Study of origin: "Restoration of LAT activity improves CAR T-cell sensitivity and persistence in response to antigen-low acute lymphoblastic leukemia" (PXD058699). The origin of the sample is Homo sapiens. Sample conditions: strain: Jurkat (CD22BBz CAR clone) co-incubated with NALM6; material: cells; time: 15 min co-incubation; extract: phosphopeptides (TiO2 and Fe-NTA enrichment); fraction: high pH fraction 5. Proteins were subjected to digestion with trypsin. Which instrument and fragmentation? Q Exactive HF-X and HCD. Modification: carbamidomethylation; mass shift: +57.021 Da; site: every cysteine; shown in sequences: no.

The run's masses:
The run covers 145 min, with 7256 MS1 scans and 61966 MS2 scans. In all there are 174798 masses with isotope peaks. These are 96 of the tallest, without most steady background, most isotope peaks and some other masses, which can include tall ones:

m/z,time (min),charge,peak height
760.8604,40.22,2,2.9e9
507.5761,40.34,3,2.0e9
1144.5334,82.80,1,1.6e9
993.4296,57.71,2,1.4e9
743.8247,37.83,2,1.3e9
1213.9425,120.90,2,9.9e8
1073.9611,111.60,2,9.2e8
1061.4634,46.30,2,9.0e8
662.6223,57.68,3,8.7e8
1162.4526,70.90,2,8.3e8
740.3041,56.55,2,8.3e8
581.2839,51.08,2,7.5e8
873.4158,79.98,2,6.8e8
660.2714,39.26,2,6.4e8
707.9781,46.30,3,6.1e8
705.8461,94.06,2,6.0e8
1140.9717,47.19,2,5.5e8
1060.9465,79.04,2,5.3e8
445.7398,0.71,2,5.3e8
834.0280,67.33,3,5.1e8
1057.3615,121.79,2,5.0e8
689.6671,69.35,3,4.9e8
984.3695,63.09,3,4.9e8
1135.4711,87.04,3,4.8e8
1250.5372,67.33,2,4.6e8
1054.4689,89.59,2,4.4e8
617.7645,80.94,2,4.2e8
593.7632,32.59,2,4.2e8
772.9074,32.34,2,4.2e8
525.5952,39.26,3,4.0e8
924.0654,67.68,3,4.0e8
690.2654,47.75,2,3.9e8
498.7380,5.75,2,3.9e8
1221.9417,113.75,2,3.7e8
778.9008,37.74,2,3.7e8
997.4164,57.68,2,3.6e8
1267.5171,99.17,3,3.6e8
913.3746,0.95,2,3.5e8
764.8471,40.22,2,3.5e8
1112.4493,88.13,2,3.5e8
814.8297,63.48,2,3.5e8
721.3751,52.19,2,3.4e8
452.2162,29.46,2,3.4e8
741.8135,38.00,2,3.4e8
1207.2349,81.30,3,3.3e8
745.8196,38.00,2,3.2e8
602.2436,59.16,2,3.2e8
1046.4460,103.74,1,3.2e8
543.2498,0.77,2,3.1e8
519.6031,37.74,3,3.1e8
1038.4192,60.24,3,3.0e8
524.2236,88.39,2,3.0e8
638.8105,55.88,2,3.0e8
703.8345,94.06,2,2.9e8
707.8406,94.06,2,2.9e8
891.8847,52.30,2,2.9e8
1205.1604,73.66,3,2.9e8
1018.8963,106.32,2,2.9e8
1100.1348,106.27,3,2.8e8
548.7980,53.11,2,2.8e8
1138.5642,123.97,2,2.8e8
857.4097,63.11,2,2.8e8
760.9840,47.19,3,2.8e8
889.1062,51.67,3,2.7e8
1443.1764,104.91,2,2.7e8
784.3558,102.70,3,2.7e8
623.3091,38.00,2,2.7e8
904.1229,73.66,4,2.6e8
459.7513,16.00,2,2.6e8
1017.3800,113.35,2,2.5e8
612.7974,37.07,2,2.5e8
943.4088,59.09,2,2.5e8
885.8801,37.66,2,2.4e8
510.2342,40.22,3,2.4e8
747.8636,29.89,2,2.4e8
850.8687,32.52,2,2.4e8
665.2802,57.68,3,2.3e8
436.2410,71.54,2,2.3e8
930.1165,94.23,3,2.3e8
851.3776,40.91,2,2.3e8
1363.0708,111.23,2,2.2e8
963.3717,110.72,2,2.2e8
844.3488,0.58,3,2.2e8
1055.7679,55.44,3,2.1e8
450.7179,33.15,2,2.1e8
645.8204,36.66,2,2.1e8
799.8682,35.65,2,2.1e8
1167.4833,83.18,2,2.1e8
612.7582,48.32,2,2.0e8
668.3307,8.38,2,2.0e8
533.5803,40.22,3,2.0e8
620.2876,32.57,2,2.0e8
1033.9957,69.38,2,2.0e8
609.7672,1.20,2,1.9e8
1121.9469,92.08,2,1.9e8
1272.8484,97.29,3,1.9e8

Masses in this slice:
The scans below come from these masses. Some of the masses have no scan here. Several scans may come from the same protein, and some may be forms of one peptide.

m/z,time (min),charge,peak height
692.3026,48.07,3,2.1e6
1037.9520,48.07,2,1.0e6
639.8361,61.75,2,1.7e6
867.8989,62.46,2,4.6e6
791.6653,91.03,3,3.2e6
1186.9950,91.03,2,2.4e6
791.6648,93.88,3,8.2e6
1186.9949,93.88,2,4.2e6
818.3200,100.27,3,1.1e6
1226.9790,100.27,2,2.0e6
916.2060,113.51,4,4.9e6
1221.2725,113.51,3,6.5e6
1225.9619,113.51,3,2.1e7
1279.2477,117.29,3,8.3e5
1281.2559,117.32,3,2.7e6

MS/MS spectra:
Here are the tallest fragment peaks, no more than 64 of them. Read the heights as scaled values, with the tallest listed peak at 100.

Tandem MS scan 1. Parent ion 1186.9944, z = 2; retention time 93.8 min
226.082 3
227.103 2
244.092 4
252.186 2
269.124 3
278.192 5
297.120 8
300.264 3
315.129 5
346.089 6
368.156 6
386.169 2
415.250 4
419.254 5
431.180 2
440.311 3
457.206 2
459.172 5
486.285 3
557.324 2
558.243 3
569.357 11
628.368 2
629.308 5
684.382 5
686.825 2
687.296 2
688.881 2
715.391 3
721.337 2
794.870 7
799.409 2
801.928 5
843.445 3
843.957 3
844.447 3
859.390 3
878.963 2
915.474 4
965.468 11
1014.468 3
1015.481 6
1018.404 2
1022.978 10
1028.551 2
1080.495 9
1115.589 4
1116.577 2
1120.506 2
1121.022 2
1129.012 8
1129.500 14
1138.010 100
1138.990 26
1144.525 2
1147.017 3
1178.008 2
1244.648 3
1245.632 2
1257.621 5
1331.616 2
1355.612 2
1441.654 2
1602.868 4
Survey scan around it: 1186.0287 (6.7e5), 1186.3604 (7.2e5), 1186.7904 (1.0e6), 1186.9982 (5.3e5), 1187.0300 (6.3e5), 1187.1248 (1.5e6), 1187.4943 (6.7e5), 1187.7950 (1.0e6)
Fragment ions:
278.192 → y2
440.311 → y3
569.357 → y4
684.382 → y5
799.409 → y6
1015.481 → y8
1144.525 → y9
1257.621 → y10
629.308 → y10(2+)
686.825 → y11(2+)
1014.468 → y16(2+)
1129.500 → y18(2+)
346.089 → b3
459.172 → b4
558.243 → b5
687.296 → b6
1355.612 → y11-NH3
1441.654 → y12-H3PO4
721.337 → y12-H3PO4(2+)
794.870 → y13-H3PO4(2+)
859.390 → y14-H3PO4(2+)
965.468 → y16-H3PO4(2+)
1022.978 → y17-H3PO4(2+)
1080.495 → y18-H3PO4(2+)
1018.404 → b9-H3PO4
431.180 → a4
1138.010 → prec-H3PO4(2+)
1178.008 → prec-H2O(2+)
Peptide call: DDDLVEFS(ph)DLESEDDER(+6)PR(+6)
Conf.: 99%
Protein: Chromodomain-helicase-DNA-binding protein 8 (CHD8, Q9HCK8)

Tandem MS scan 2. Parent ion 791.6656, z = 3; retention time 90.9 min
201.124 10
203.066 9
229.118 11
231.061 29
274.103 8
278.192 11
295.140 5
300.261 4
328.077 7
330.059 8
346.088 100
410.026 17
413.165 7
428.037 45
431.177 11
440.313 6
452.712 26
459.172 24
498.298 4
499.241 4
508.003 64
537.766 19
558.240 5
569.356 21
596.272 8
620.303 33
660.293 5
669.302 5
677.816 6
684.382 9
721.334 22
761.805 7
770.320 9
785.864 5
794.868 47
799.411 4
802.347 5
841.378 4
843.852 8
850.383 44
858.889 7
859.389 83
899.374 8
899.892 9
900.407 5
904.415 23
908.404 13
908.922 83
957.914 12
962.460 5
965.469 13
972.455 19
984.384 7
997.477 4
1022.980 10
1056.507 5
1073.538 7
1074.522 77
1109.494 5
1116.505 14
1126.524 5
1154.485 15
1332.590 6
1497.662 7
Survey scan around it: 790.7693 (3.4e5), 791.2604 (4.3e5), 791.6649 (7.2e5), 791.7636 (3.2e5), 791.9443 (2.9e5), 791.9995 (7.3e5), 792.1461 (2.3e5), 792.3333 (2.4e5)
The same neutral mass as scan 1, in a different charge state, but 3 min earlier. A modification may sit on another residue here, which would move the fragments between the two sites. Shared peaks include scan 1's b3, b4, b5, y2, y3, y4, y5 and y6.
Fragment ions:
278.192 → y2
440.313 → y3
569.356 → y4
684.382 → y5
799.411 → y6
770.320 → y12(2+)
843.852 → y13(2+)
957.914 → y15(2+)
231.061 → b2
346.088 → b3
459.172 → b4
558.240 → b5
997.477 → y8-H3PO4
499.241 → y8-H3PO4(2+)
1126.524 → y9-H3PO4
620.303 → y10-H3PO4(2+)
660.293 → y10-H2O(2+)
677.816 → y11-H3PO4(2+)
721.334 → y12-H3PO4(2+)
761.805 → y12-NH3(2+)
794.868 → y13-H3PO4(2+)
859.389 → y14-H3PO4(2+)
899.374 → y14-H2O(2+)
908.922 → y15-H3PO4(2+)
965.469 → y16-H3PO4(2+)
1022.980 → y17-H3PO4(2+)
328.077 → b3-H2O
203.066 → a2
431.177 → a4
201.124 → internal DL-CO
229.118 → internal DL
Peptide call: DDDLVEFSDLES(ph)EDDER(+6)PR(+6)
Conf.: 99%
Protein: Chromodomain-helicase-DNA-binding protein 8 (CHD8, Q9HCK8)

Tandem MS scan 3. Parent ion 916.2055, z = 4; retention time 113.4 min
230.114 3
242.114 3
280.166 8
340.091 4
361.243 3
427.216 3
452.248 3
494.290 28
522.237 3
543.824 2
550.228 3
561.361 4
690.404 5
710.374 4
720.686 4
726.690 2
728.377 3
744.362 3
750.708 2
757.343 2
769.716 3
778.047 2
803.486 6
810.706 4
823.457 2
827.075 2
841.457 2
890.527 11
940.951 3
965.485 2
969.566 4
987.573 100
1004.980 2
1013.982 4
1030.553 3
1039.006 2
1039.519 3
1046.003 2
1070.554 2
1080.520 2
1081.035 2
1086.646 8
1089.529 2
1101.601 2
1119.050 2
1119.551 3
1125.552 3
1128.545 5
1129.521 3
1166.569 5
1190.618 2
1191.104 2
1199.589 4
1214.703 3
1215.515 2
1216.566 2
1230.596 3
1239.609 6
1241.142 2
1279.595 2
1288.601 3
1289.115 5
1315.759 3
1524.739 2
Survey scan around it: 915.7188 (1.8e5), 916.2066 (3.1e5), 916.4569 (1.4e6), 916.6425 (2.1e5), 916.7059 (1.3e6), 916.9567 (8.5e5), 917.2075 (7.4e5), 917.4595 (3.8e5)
Fragment ions:
361.243 → y3
561.361 → y5
690.404 → y6
803.486 → y7
890.527 → y8
987.573 → y9
494.290 → y9(2+)
1086.646 → y10
543.824 → y10(2+)
1214.703 → y11
1315.759 → y12
340.091 → b3
550.228 → b5
1128.545 → b10
1199.589 → b11
1524.739 → b14
1288.601 → b23(2+)
969.566 → y9-H2O
1125.552 → y20-NH3(2+)
242.114 → b3-H3PO4
452.248 → b5-H3PO4
1101.601 → b11-H3PO4
1279.595 → b12-NH3
1039.006 → b19-H3PO4(2+)
1089.529 → b20-H3PO4(2+)
1129.521 → b20-H2O(2+)
1239.609 → b23-H3PO4(2+)
230.114 → internal TQ
427.216 → internal PSLE
Peptide call: TAS(ph)PLPLRPDAPVEKS(ph)PEETATQVPSLESLTLK
Conf.: 85%
Lower-ranked matches: T(ph)ASPLPLRPDAPVEKS(ph)PEETATQVPSLESLTLK - 10%
The fragments leave the site open.
Protein: Chromodomain-helicase-DNA-binding protein 8 (CHD8, Q9HCK8)

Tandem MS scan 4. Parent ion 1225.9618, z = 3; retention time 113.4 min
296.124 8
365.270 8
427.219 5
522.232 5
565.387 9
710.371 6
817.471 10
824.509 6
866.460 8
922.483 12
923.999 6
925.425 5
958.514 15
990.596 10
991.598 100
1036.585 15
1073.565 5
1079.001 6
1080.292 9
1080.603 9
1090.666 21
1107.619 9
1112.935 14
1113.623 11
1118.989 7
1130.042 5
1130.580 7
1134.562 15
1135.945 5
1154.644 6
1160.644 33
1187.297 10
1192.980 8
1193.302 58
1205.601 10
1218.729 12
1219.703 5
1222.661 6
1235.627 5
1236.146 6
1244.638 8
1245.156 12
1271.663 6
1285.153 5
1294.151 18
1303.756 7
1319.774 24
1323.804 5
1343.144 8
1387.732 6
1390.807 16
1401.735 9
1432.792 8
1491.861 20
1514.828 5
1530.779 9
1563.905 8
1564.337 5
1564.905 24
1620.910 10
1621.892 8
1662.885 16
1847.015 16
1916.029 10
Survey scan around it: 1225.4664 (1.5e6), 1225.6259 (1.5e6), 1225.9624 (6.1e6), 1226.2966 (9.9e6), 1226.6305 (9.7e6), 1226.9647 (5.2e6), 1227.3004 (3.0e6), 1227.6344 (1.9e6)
Fragment ions:
365.270 → y3
565.387 → y5
991.598 → y9
1090.666 → y10
1218.729 → y11
1319.774 → y12
1390.807 → y13
1491.861 → y14
1620.910 → y15
1847.015 → y17
923.999 → y17(2+)
1073.565 → y19(2+)
1236.146 → y22(2+)
1271.663 → y23(2+)
1112.935 → y30(3+)
922.483 → b8
1134.562 → b10
1205.601 → b11
1401.735 → b13
1530.779 → b14
1662.885 → b15
1343.144 → b24(2+)
1916.029 → y18-H3PO4
958.514 → y18-H3PO4(2+)
1222.661 → y23-H3PO4(2+)
1514.828 → y28-H3PO4(2+)
824.509 → b8-H3PO4
1036.585 → b10-H3PO4
1107.619 → b11-H3PO4
1303.756 → b13-H3PO4
1432.792 → b14-H3PO4
1564.905 → b15-H3PO4
866.460 → b16-H3PO4(2+)
1244.638 → b23-H3PO4(2+)
1294.151 → b24-H3PO4(2+)
1193.302 → prec-H3PO4(3+)
427.219 → internal PSLE
Peptide call: TAS(ph)PLPLR(+6)PDAPVEK(+4)S(ph)PEETATQVPSLESLTLK(+4)
Conf.: 65%
Lower-ranked matches: T(ph)ASPLPLR(+6)PDAPVEK(+4)S(ph)PEETATQVPSLESLTLK(+4) - 30%
The fragments leave the site open.
Protein: Chromodomain-helicase-DNA-binding protein 8 (CHD8, Q9HCK8)

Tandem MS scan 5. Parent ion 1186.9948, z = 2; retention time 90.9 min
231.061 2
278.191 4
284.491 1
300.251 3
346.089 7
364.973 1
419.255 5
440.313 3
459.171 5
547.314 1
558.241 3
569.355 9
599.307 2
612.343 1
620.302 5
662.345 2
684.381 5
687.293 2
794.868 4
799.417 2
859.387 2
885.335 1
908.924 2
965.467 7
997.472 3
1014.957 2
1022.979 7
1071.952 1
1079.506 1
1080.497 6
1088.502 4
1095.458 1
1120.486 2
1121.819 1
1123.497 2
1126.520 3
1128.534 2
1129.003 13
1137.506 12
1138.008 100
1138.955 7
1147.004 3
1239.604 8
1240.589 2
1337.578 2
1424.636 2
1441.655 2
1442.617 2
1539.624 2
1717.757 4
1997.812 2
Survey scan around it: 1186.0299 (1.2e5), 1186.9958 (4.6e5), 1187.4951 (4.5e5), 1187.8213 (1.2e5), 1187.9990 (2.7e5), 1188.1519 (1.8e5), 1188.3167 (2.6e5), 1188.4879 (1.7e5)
Same neutral mass as scan 2, in a different charge state and at about the same time. Shared peaks include scan 2's b3, b4, b5, y2, y3, y4, y5 and y6.
Fragment ions:
278.191 → y2
440.313 → y3
569.355 → y4
684.381 → y5
799.417 → y6
1095.458 → y8
1337.578 → y10
1539.624 → y12
1071.952 → y17(2+)
231.061 → b2
346.089 → b3
459.171 → b4
558.241 → b5
687.293 → b6
997.472 → y8-H3PO4
1126.520 → y9-H3PO4
1239.604 → y10-H3PO4
620.302 → y10-H3PO4(2+)
1441.655 → y12-H3PO4
794.868 → y13-H3PO4(2+)
1717.757 → y14-H3PO4
859.387 → y14-H3PO4(2+)
908.924 → y15-H3PO4(2+)
965.467 → y16-H3PO4(2+)
1022.979 → y17-H3PO4(2+)
1080.497 → y18-H3PO4(2+)
1120.486 → y18-H2O(2+)
1997.812 → b17-H3PO4
1138.008 → prec-H3PO4(2+)
Peptide call: DDDLVEFSDLES(ph)EDDER(+6)PR(+6)
Conf.: 99%
Protein: Chromodomain-helicase-DNA-binding protein 8 (CHD8, Q9HCK8)

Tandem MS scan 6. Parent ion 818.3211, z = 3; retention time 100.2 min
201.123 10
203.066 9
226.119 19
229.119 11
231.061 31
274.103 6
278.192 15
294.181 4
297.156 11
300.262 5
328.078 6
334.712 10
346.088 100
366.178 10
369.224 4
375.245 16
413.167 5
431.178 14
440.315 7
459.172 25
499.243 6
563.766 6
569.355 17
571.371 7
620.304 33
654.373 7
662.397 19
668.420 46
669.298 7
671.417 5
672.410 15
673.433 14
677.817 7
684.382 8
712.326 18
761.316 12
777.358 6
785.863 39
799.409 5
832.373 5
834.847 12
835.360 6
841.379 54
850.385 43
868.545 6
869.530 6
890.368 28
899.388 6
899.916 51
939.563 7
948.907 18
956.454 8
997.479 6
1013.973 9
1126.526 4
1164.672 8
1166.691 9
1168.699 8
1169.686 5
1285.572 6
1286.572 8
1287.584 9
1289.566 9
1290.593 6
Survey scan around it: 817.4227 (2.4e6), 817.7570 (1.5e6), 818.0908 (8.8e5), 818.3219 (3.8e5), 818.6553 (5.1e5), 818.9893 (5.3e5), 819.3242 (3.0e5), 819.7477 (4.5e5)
Relative to scan 5, the neutral mass is about 79.97 Da heavier. Recurring here: that scan's b2, b3, b4, y2, y3, y4, y5 and y6.
Fragment ions:
278.192 → y2
440.315 → y3
569.355 → y4
684.382 → y5
799.409 → y6
669.298 → y10(2+)
231.061 → b2
346.088 → b3
459.172 → b4
997.479 → y8-H3PO4
499.243 → y8-H3PO4(2+)
1126.526 → y9-H3PO4
563.766 → y9-H3PO4(2+)
620.304 → y10-H3PO4(2+)
677.817 → y11-H3PO4(2+)
761.316 → y12-H3PO4(2+)
834.847 → y13-H3PO4(2+)
948.907 → y15-H3PO4(2+)
328.078 → b3-H2O
203.066 → a2
431.178 → a4
Peptide call: DDDLVEFS(ph)DLES(ph)EDDER(+6)PR(+6)
Conf.: 99%
Protein: Chromodomain-helicase-DNA-binding protein 8 (CHD8, Q9HCK8)

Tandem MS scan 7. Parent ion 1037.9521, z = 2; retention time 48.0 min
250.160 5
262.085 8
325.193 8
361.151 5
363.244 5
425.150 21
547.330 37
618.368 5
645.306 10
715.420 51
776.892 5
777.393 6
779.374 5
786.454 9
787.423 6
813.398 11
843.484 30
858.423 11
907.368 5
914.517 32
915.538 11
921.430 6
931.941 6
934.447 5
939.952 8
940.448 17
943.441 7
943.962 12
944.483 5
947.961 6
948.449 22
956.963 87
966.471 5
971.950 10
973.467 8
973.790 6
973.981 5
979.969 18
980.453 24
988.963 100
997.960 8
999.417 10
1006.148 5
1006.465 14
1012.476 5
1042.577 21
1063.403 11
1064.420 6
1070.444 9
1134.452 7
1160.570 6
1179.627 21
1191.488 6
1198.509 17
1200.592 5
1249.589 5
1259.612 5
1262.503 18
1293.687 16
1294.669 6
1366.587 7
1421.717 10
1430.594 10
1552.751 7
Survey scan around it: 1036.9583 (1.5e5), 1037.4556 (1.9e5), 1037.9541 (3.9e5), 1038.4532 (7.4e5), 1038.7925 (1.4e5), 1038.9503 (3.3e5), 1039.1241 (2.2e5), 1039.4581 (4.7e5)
Fragment ions:
645.306 → y5
813.398 → y7
1012.476 → y10
262.085 → b2
425.150 → b3
1063.403 → b8
1134.452 → b9
1262.503 → b11
1430.594 → b13
250.160 → y2-H3PO4
363.244 → y3-H3PO4
547.330 → y5-H3PO4
618.368 → y6-H3PO4
715.420 → y7-H3PO4
786.454 → y8-H3PO4
843.484 → y9-H3PO4
914.517 → y10-H3PO4
1042.577 → y11-H3PO4
1179.627 → y12-H3PO4
1259.612 → y12-H2O
1293.687 → y13-H3PO4
1421.717 → y14-H3PO4
1552.751 → y15-H3PO4
776.892 → y15-H3PO4(2+)
858.423 → y16-H3PO4(2+)
361.151 → b3-CH4SO
999.417 → b8-CH4SO
1070.444 → b9-CH4SO
1198.509 → b11-CH4SO
1366.587 → b13-CH4SO
988.963 → prec-H3PO4(2+)
777.393 → y15-H3PO4(2+) isotope
Peptide call: M(ox)NYMQNHQAGAPAPSLS(ph)R(+6)
Conf.: 95%
Protein: Chromodomain-helicase-DNA-binding protein 8 (CHD8, Q9HCK8)

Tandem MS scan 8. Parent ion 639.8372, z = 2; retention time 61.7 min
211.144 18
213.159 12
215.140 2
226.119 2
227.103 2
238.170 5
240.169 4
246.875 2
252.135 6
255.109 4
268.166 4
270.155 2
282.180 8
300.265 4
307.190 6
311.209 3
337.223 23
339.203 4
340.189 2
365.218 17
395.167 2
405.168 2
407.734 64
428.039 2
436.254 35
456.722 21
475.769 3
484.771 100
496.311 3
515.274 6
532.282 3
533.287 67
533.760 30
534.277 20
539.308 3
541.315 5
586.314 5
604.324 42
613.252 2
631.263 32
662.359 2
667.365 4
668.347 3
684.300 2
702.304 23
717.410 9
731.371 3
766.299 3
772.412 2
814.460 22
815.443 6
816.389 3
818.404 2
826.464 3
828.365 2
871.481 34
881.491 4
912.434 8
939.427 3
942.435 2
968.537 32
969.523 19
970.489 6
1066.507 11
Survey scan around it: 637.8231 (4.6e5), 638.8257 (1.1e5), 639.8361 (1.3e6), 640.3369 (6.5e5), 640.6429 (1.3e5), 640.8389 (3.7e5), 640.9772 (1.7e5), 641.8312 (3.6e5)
Fragment ions:
238.170 → y2
405.168 → y3
631.263 → y5
702.304 → y6
912.434 → y8
456.722 → y8(2+)
1066.507 → y10
533.760 → y10(2+)
213.159 → b2
307.190 → y3-H3PO4
533.287 → y5-H3PO4
613.252 → y5-H2O
604.324 → y6-H3PO4
717.410 → y7-H3PO4
814.460 → y8-H3PO4
407.734 → y8-H3PO4(2+)
871.481 → y9-H3PO4
968.537 → y10-H3PO4
484.771 → y10-H3PO4(2+)
541.315 → y11-H3PO4(2+)
211.144 → internal LP
227.103 → internal PE
252.135 → internal PGP
268.166 → internal LPG
282.180 → internal PIA
339.203 → internal GPIA
365.218 → internal LPGP
436.254 → internal PGPIA
Peptide call: VLPGPIAPES(ph)SK(+4)
Conf.: 90%
Lower-ranked matches: VLPGPIAPESS(ph)K(+4) - 10%
The fragments leave the site open.
Protein: Chromodomain-helicase-DNA-binding protein 8 (CHD8, Q9HCK8)

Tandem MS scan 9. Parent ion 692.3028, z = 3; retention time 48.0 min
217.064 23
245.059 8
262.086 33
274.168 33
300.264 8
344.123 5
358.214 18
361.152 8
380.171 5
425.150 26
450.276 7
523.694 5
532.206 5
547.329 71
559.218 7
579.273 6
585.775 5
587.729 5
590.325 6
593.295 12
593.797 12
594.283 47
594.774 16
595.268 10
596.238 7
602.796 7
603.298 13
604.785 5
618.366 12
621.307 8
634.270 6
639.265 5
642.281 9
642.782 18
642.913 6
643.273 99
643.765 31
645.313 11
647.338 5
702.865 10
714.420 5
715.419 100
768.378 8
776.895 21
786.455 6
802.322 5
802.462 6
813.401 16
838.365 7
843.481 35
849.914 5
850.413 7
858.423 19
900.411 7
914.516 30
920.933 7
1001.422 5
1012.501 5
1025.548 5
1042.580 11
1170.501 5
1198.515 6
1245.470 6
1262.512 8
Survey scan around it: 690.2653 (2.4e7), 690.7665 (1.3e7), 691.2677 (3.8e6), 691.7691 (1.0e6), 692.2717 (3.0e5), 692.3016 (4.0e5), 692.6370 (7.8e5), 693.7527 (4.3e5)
Same neutral mass as scan 7, in a different charge state and at about the same time. A modification may sit on another residue here, which would move the fragments between the two sites. The peaks in common include scan 7's b2, b3, b11, y5 and y7.
Fragment ions:
645.313 → y5
813.401 → y7
1012.501 → y10
262.086 → b2
425.150 → b3
532.206 → b8(2+)
596.238 → b10(2+)
1262.512 → b11
450.276 → y4-H3PO4
547.329 → y5-H3PO4
274.168 → y5-H3PO4(2+)
618.366 → y6-H3PO4
715.419 → y7-H3PO4
358.214 → y7-H3PO4(2+)
786.455 → y8-H3PO4
843.481 → y9-H3PO4
914.516 → y10-H3PO4
1042.580 → y11-H3PO4
590.325 → y12-H3PO4(2+)
647.338 → y13-H3PO4(2+)
776.895 → y15-H3PO4(2+)
858.423 → y16-H3PO4(2+)
245.059 → b2-NH3
361.152 → b3-CH4SO
523.694 → b8-NH3(2+)
559.218 → b9-NH3(2+)
587.729 → b10-NH3(2+)
1198.515 → b11-CH4SO
1245.470 → b11-NH3
380.171 → internal QNH
Peptide call: M(ox)NYMQNHQAGAPAPS(ph)LSR(+6)
Conf.: 65%
Lower-ranked matches: M(ox)NYMQNHQAGAPAPSLS(ph)R(+6) - 35%
The fragments leave the site open.
Protein: Chromodomain-helicase-DNA-binding protein 8 (CHD8, Q9HCK8)

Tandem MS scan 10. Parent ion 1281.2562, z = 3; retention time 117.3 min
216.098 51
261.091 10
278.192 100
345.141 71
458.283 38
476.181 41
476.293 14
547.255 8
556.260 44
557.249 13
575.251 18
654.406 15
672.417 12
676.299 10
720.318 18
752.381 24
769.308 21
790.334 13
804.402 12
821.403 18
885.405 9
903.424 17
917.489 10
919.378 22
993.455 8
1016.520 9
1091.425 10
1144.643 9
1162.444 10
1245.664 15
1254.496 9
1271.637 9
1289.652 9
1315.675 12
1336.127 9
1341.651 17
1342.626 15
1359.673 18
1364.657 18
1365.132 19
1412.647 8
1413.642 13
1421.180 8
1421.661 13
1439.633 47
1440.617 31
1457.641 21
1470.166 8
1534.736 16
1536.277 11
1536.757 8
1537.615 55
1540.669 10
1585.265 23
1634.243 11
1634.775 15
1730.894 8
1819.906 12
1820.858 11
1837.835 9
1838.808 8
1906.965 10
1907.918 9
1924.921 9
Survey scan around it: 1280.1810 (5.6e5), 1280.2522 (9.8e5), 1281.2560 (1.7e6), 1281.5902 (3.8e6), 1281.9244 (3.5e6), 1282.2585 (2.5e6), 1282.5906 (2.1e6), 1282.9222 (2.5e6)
Fragment ions:
278.192 → y2
556.260 → y4
752.381 → y6
919.378 → y7
1091.425 → y9
1254.496 → y10
1537.615 → y13
769.308 → y13(2+)
1413.642 → y26(2+)
1470.166 → y27(2+)
1634.243 → y31(2+)
216.098 → b2
345.141 → b3
476.181 → b4
575.251 → b5
676.299 → b6
790.334 → b8
903.424 → b9
1016.520 → b10
1341.651 → b14
1819.906 → b18
458.283 → y4-H3PO4
654.406 → y6-H3PO4
821.403 → y7-H3PO4
993.455 → y9-H3PO4
1439.633 → y13-H3PO4
720.318 → y13-H3PO4(2+)
1540.669 → y14-H3PO4
1837.835 → y17-H3PO4
1336.127 → y25-H3PO4(2+)
1364.657 → y26-H3PO4(2+)
1421.180 → y27-H3PO4(2+)
1534.736 → y30-H3PO4(2+)
1585.265 → y31-H3PO4(2+)
885.405 → b9-H2O
547.255 → a5
261.091 → internal EM
Peptide call: SQEMVTGGILGPGNHLLDSPSLTPGEYGDS(ph)PVPT(ph)PR(+6)
Conf.: 99%
Protein: Chromodomain-helicase-DNA-binding protein 8 (CHD8, Q9HCK8)

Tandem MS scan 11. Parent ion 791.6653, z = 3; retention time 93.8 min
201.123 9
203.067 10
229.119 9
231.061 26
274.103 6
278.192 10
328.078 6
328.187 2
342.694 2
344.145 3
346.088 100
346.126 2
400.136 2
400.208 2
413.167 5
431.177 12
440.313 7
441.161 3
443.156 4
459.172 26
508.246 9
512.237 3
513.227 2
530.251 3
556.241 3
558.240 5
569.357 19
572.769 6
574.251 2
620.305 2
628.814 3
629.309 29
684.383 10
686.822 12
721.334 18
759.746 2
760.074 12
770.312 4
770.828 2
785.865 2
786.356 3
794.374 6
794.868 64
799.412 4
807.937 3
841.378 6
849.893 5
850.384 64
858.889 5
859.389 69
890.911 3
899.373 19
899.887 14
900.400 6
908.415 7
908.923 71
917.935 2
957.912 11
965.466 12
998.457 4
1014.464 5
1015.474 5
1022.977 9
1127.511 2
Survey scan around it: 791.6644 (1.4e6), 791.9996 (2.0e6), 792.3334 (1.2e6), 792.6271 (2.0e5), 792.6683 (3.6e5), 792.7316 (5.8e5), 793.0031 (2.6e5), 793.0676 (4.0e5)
Same neutral mass as scan 1, in a different charge state and at about the same time. Recurring here: that scan's b5, y2, y3, y4, y5, y6, y10(2+) and y11(2+).
Fragment ions:
278.192 → y2
440.313 → y3
569.357 → y4
684.383 → y5
342.694 → y5(2+)
799.412 → y6
400.208 → y6(2+)
508.246 → y8(2+)
572.769 → y9(2+)
629.309 → y10(2+)
686.822 → y11(2+)
957.912 → y15(2+)
231.061 → b2
346.088 → b3
459.172 → b4
558.240 → b5
998.457 → y8-NH3
1127.511 → y9-NH3
620.305 → y10-H2O(2+)
721.334 → y12-H3PO4(2+)
794.868 → y13-H3PO4(2+)
859.389 → y14-H3PO4(2+)
899.373 → y14-H2O(2+)
908.923 → y15-H3PO4(2+)
965.466 → y16-H3PO4(2+)
1022.977 → y17-H3PO4(2+)
328.078 → b3-H2O
441.161 → b4-H2O
203.067 → a2
431.177 → a4
201.123 → internal DL-CO
229.119 → internal DL
328.187 → internal DLV
344.145 → internal DDL
346.126 → internal ESE
Peptide call: DDDLVEFS(ph)DLESEDDER(+6)PR(+6)
Conf.: 99%
Protein: Chromodomain-helicase-DNA-binding protein 8 (CHD8, Q9HCK8)

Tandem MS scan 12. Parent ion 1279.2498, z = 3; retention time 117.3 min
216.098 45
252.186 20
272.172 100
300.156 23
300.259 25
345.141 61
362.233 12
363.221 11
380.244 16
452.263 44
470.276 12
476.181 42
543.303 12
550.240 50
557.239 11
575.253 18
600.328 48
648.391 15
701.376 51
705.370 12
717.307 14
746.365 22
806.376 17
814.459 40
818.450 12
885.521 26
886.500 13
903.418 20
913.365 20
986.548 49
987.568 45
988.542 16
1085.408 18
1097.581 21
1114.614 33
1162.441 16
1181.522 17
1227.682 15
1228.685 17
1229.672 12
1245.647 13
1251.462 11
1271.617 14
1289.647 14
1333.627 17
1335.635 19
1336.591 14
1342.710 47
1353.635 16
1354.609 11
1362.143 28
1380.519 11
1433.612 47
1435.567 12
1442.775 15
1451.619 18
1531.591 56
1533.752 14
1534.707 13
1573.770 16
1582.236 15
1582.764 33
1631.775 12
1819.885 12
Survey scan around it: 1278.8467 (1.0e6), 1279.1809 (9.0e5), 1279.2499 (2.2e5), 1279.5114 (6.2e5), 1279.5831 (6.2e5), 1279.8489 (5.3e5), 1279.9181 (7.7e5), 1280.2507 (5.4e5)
Against scan 10, the neutral mass is about 6.02 Da lighter. Recurring here: scan 10's b2, b3, b4, b5 and b9. Moved by the same mass: that scan's y2 to 272.172, y4 to 550.240, y6 to 746.365, y7 to 913.365, y9 to 1085.408.
Fragment ions:
272.172 → y2
550.240 → y4
746.365 → y6
913.365 → y7
1085.408 → y9
1531.591 → y13
216.098 → b2
345.141 → b3
476.181 → b4
575.253 → b5
903.418 → b9
452.263 → y4-H3PO4
1433.612 → y13-H3PO4
717.307 → y13-H3PO4(2+)
557.239 → b5-H2O
1573.770 → b16-H2O
Peptide call: SQEMVTGGILGPGNHLLDSPSLTPGEYGDS(ph)PVPT(ph)PR
Conf.: 90%
Protein: Chromodomain-helicase-DNA-binding protein 8 (CHD8, Q9HCK8)

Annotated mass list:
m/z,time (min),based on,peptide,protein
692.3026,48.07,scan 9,M(ox)NYMQNHQAGAPAPS(ph)LSR(+6) (site uncertain),CHD8
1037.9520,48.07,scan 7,M(ox)NYMQNHQAGAPAPSLS(ph)R(+6),CHD8
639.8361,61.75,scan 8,VLPGPIAPES(ph)SK(+4) (site uncertain),CHD8
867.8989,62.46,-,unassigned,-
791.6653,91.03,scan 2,DDDLVEFSDLES(ph)EDDER(+6)PR(+6),CHD8
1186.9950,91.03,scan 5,DDDLVEFSDLES(ph)EDDER(+6)PR(+6),CHD8
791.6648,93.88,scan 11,DDDLVEFS(ph)DLESEDDER(+6)PR(+6),CHD8
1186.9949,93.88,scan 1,DDDLVEFS(ph)DLESEDDER(+6)PR(+6),CHD8
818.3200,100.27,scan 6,DDDLVEFS(ph)DLES(ph)EDDER(+6)PR(+6),CHD8
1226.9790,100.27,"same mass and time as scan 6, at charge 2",DDDLVEFS(ph)DLES(ph)EDDER(+6)PR(+6),CHD8
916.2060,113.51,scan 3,TAS(ph)PLPLRPDAPVEKS(ph)PEETATQVPSLESLTLK (site uncertain),CHD8
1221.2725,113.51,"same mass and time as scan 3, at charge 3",TAS(ph)PLPLRPDAPVEKS(ph)PEETATQVPSLESLTLK (site uncertain),CHD8
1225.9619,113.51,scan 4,TAS(ph)PLPLR(+6)PDAPVEK(+4)S(ph)PEETATQVPSLESLTLK(+4) (site uncertain),CHD8
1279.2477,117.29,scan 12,SQEMVTGGILGPGNHLLDSPSLTPGEYGDS(ph)PVPT(ph)PR,CHD8
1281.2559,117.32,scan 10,SQEMVTGGILGPGNHLLDSPSLTPGEYGDS(ph)PVPT(ph)PR(+6),CHD8

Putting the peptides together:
- Scans 1, 2, 3, 4, 5, 6, 7, 8, 9, 10, 11 and 12: 5 peptides of Chromodomain-helicase-DNA-binding protein 8 (CHD8, Q9HCK8). These scans cover residues 1413-1431, 1962-1979, 1993-2025, 2182-2217 and 2405-2416 of its 2581 residues.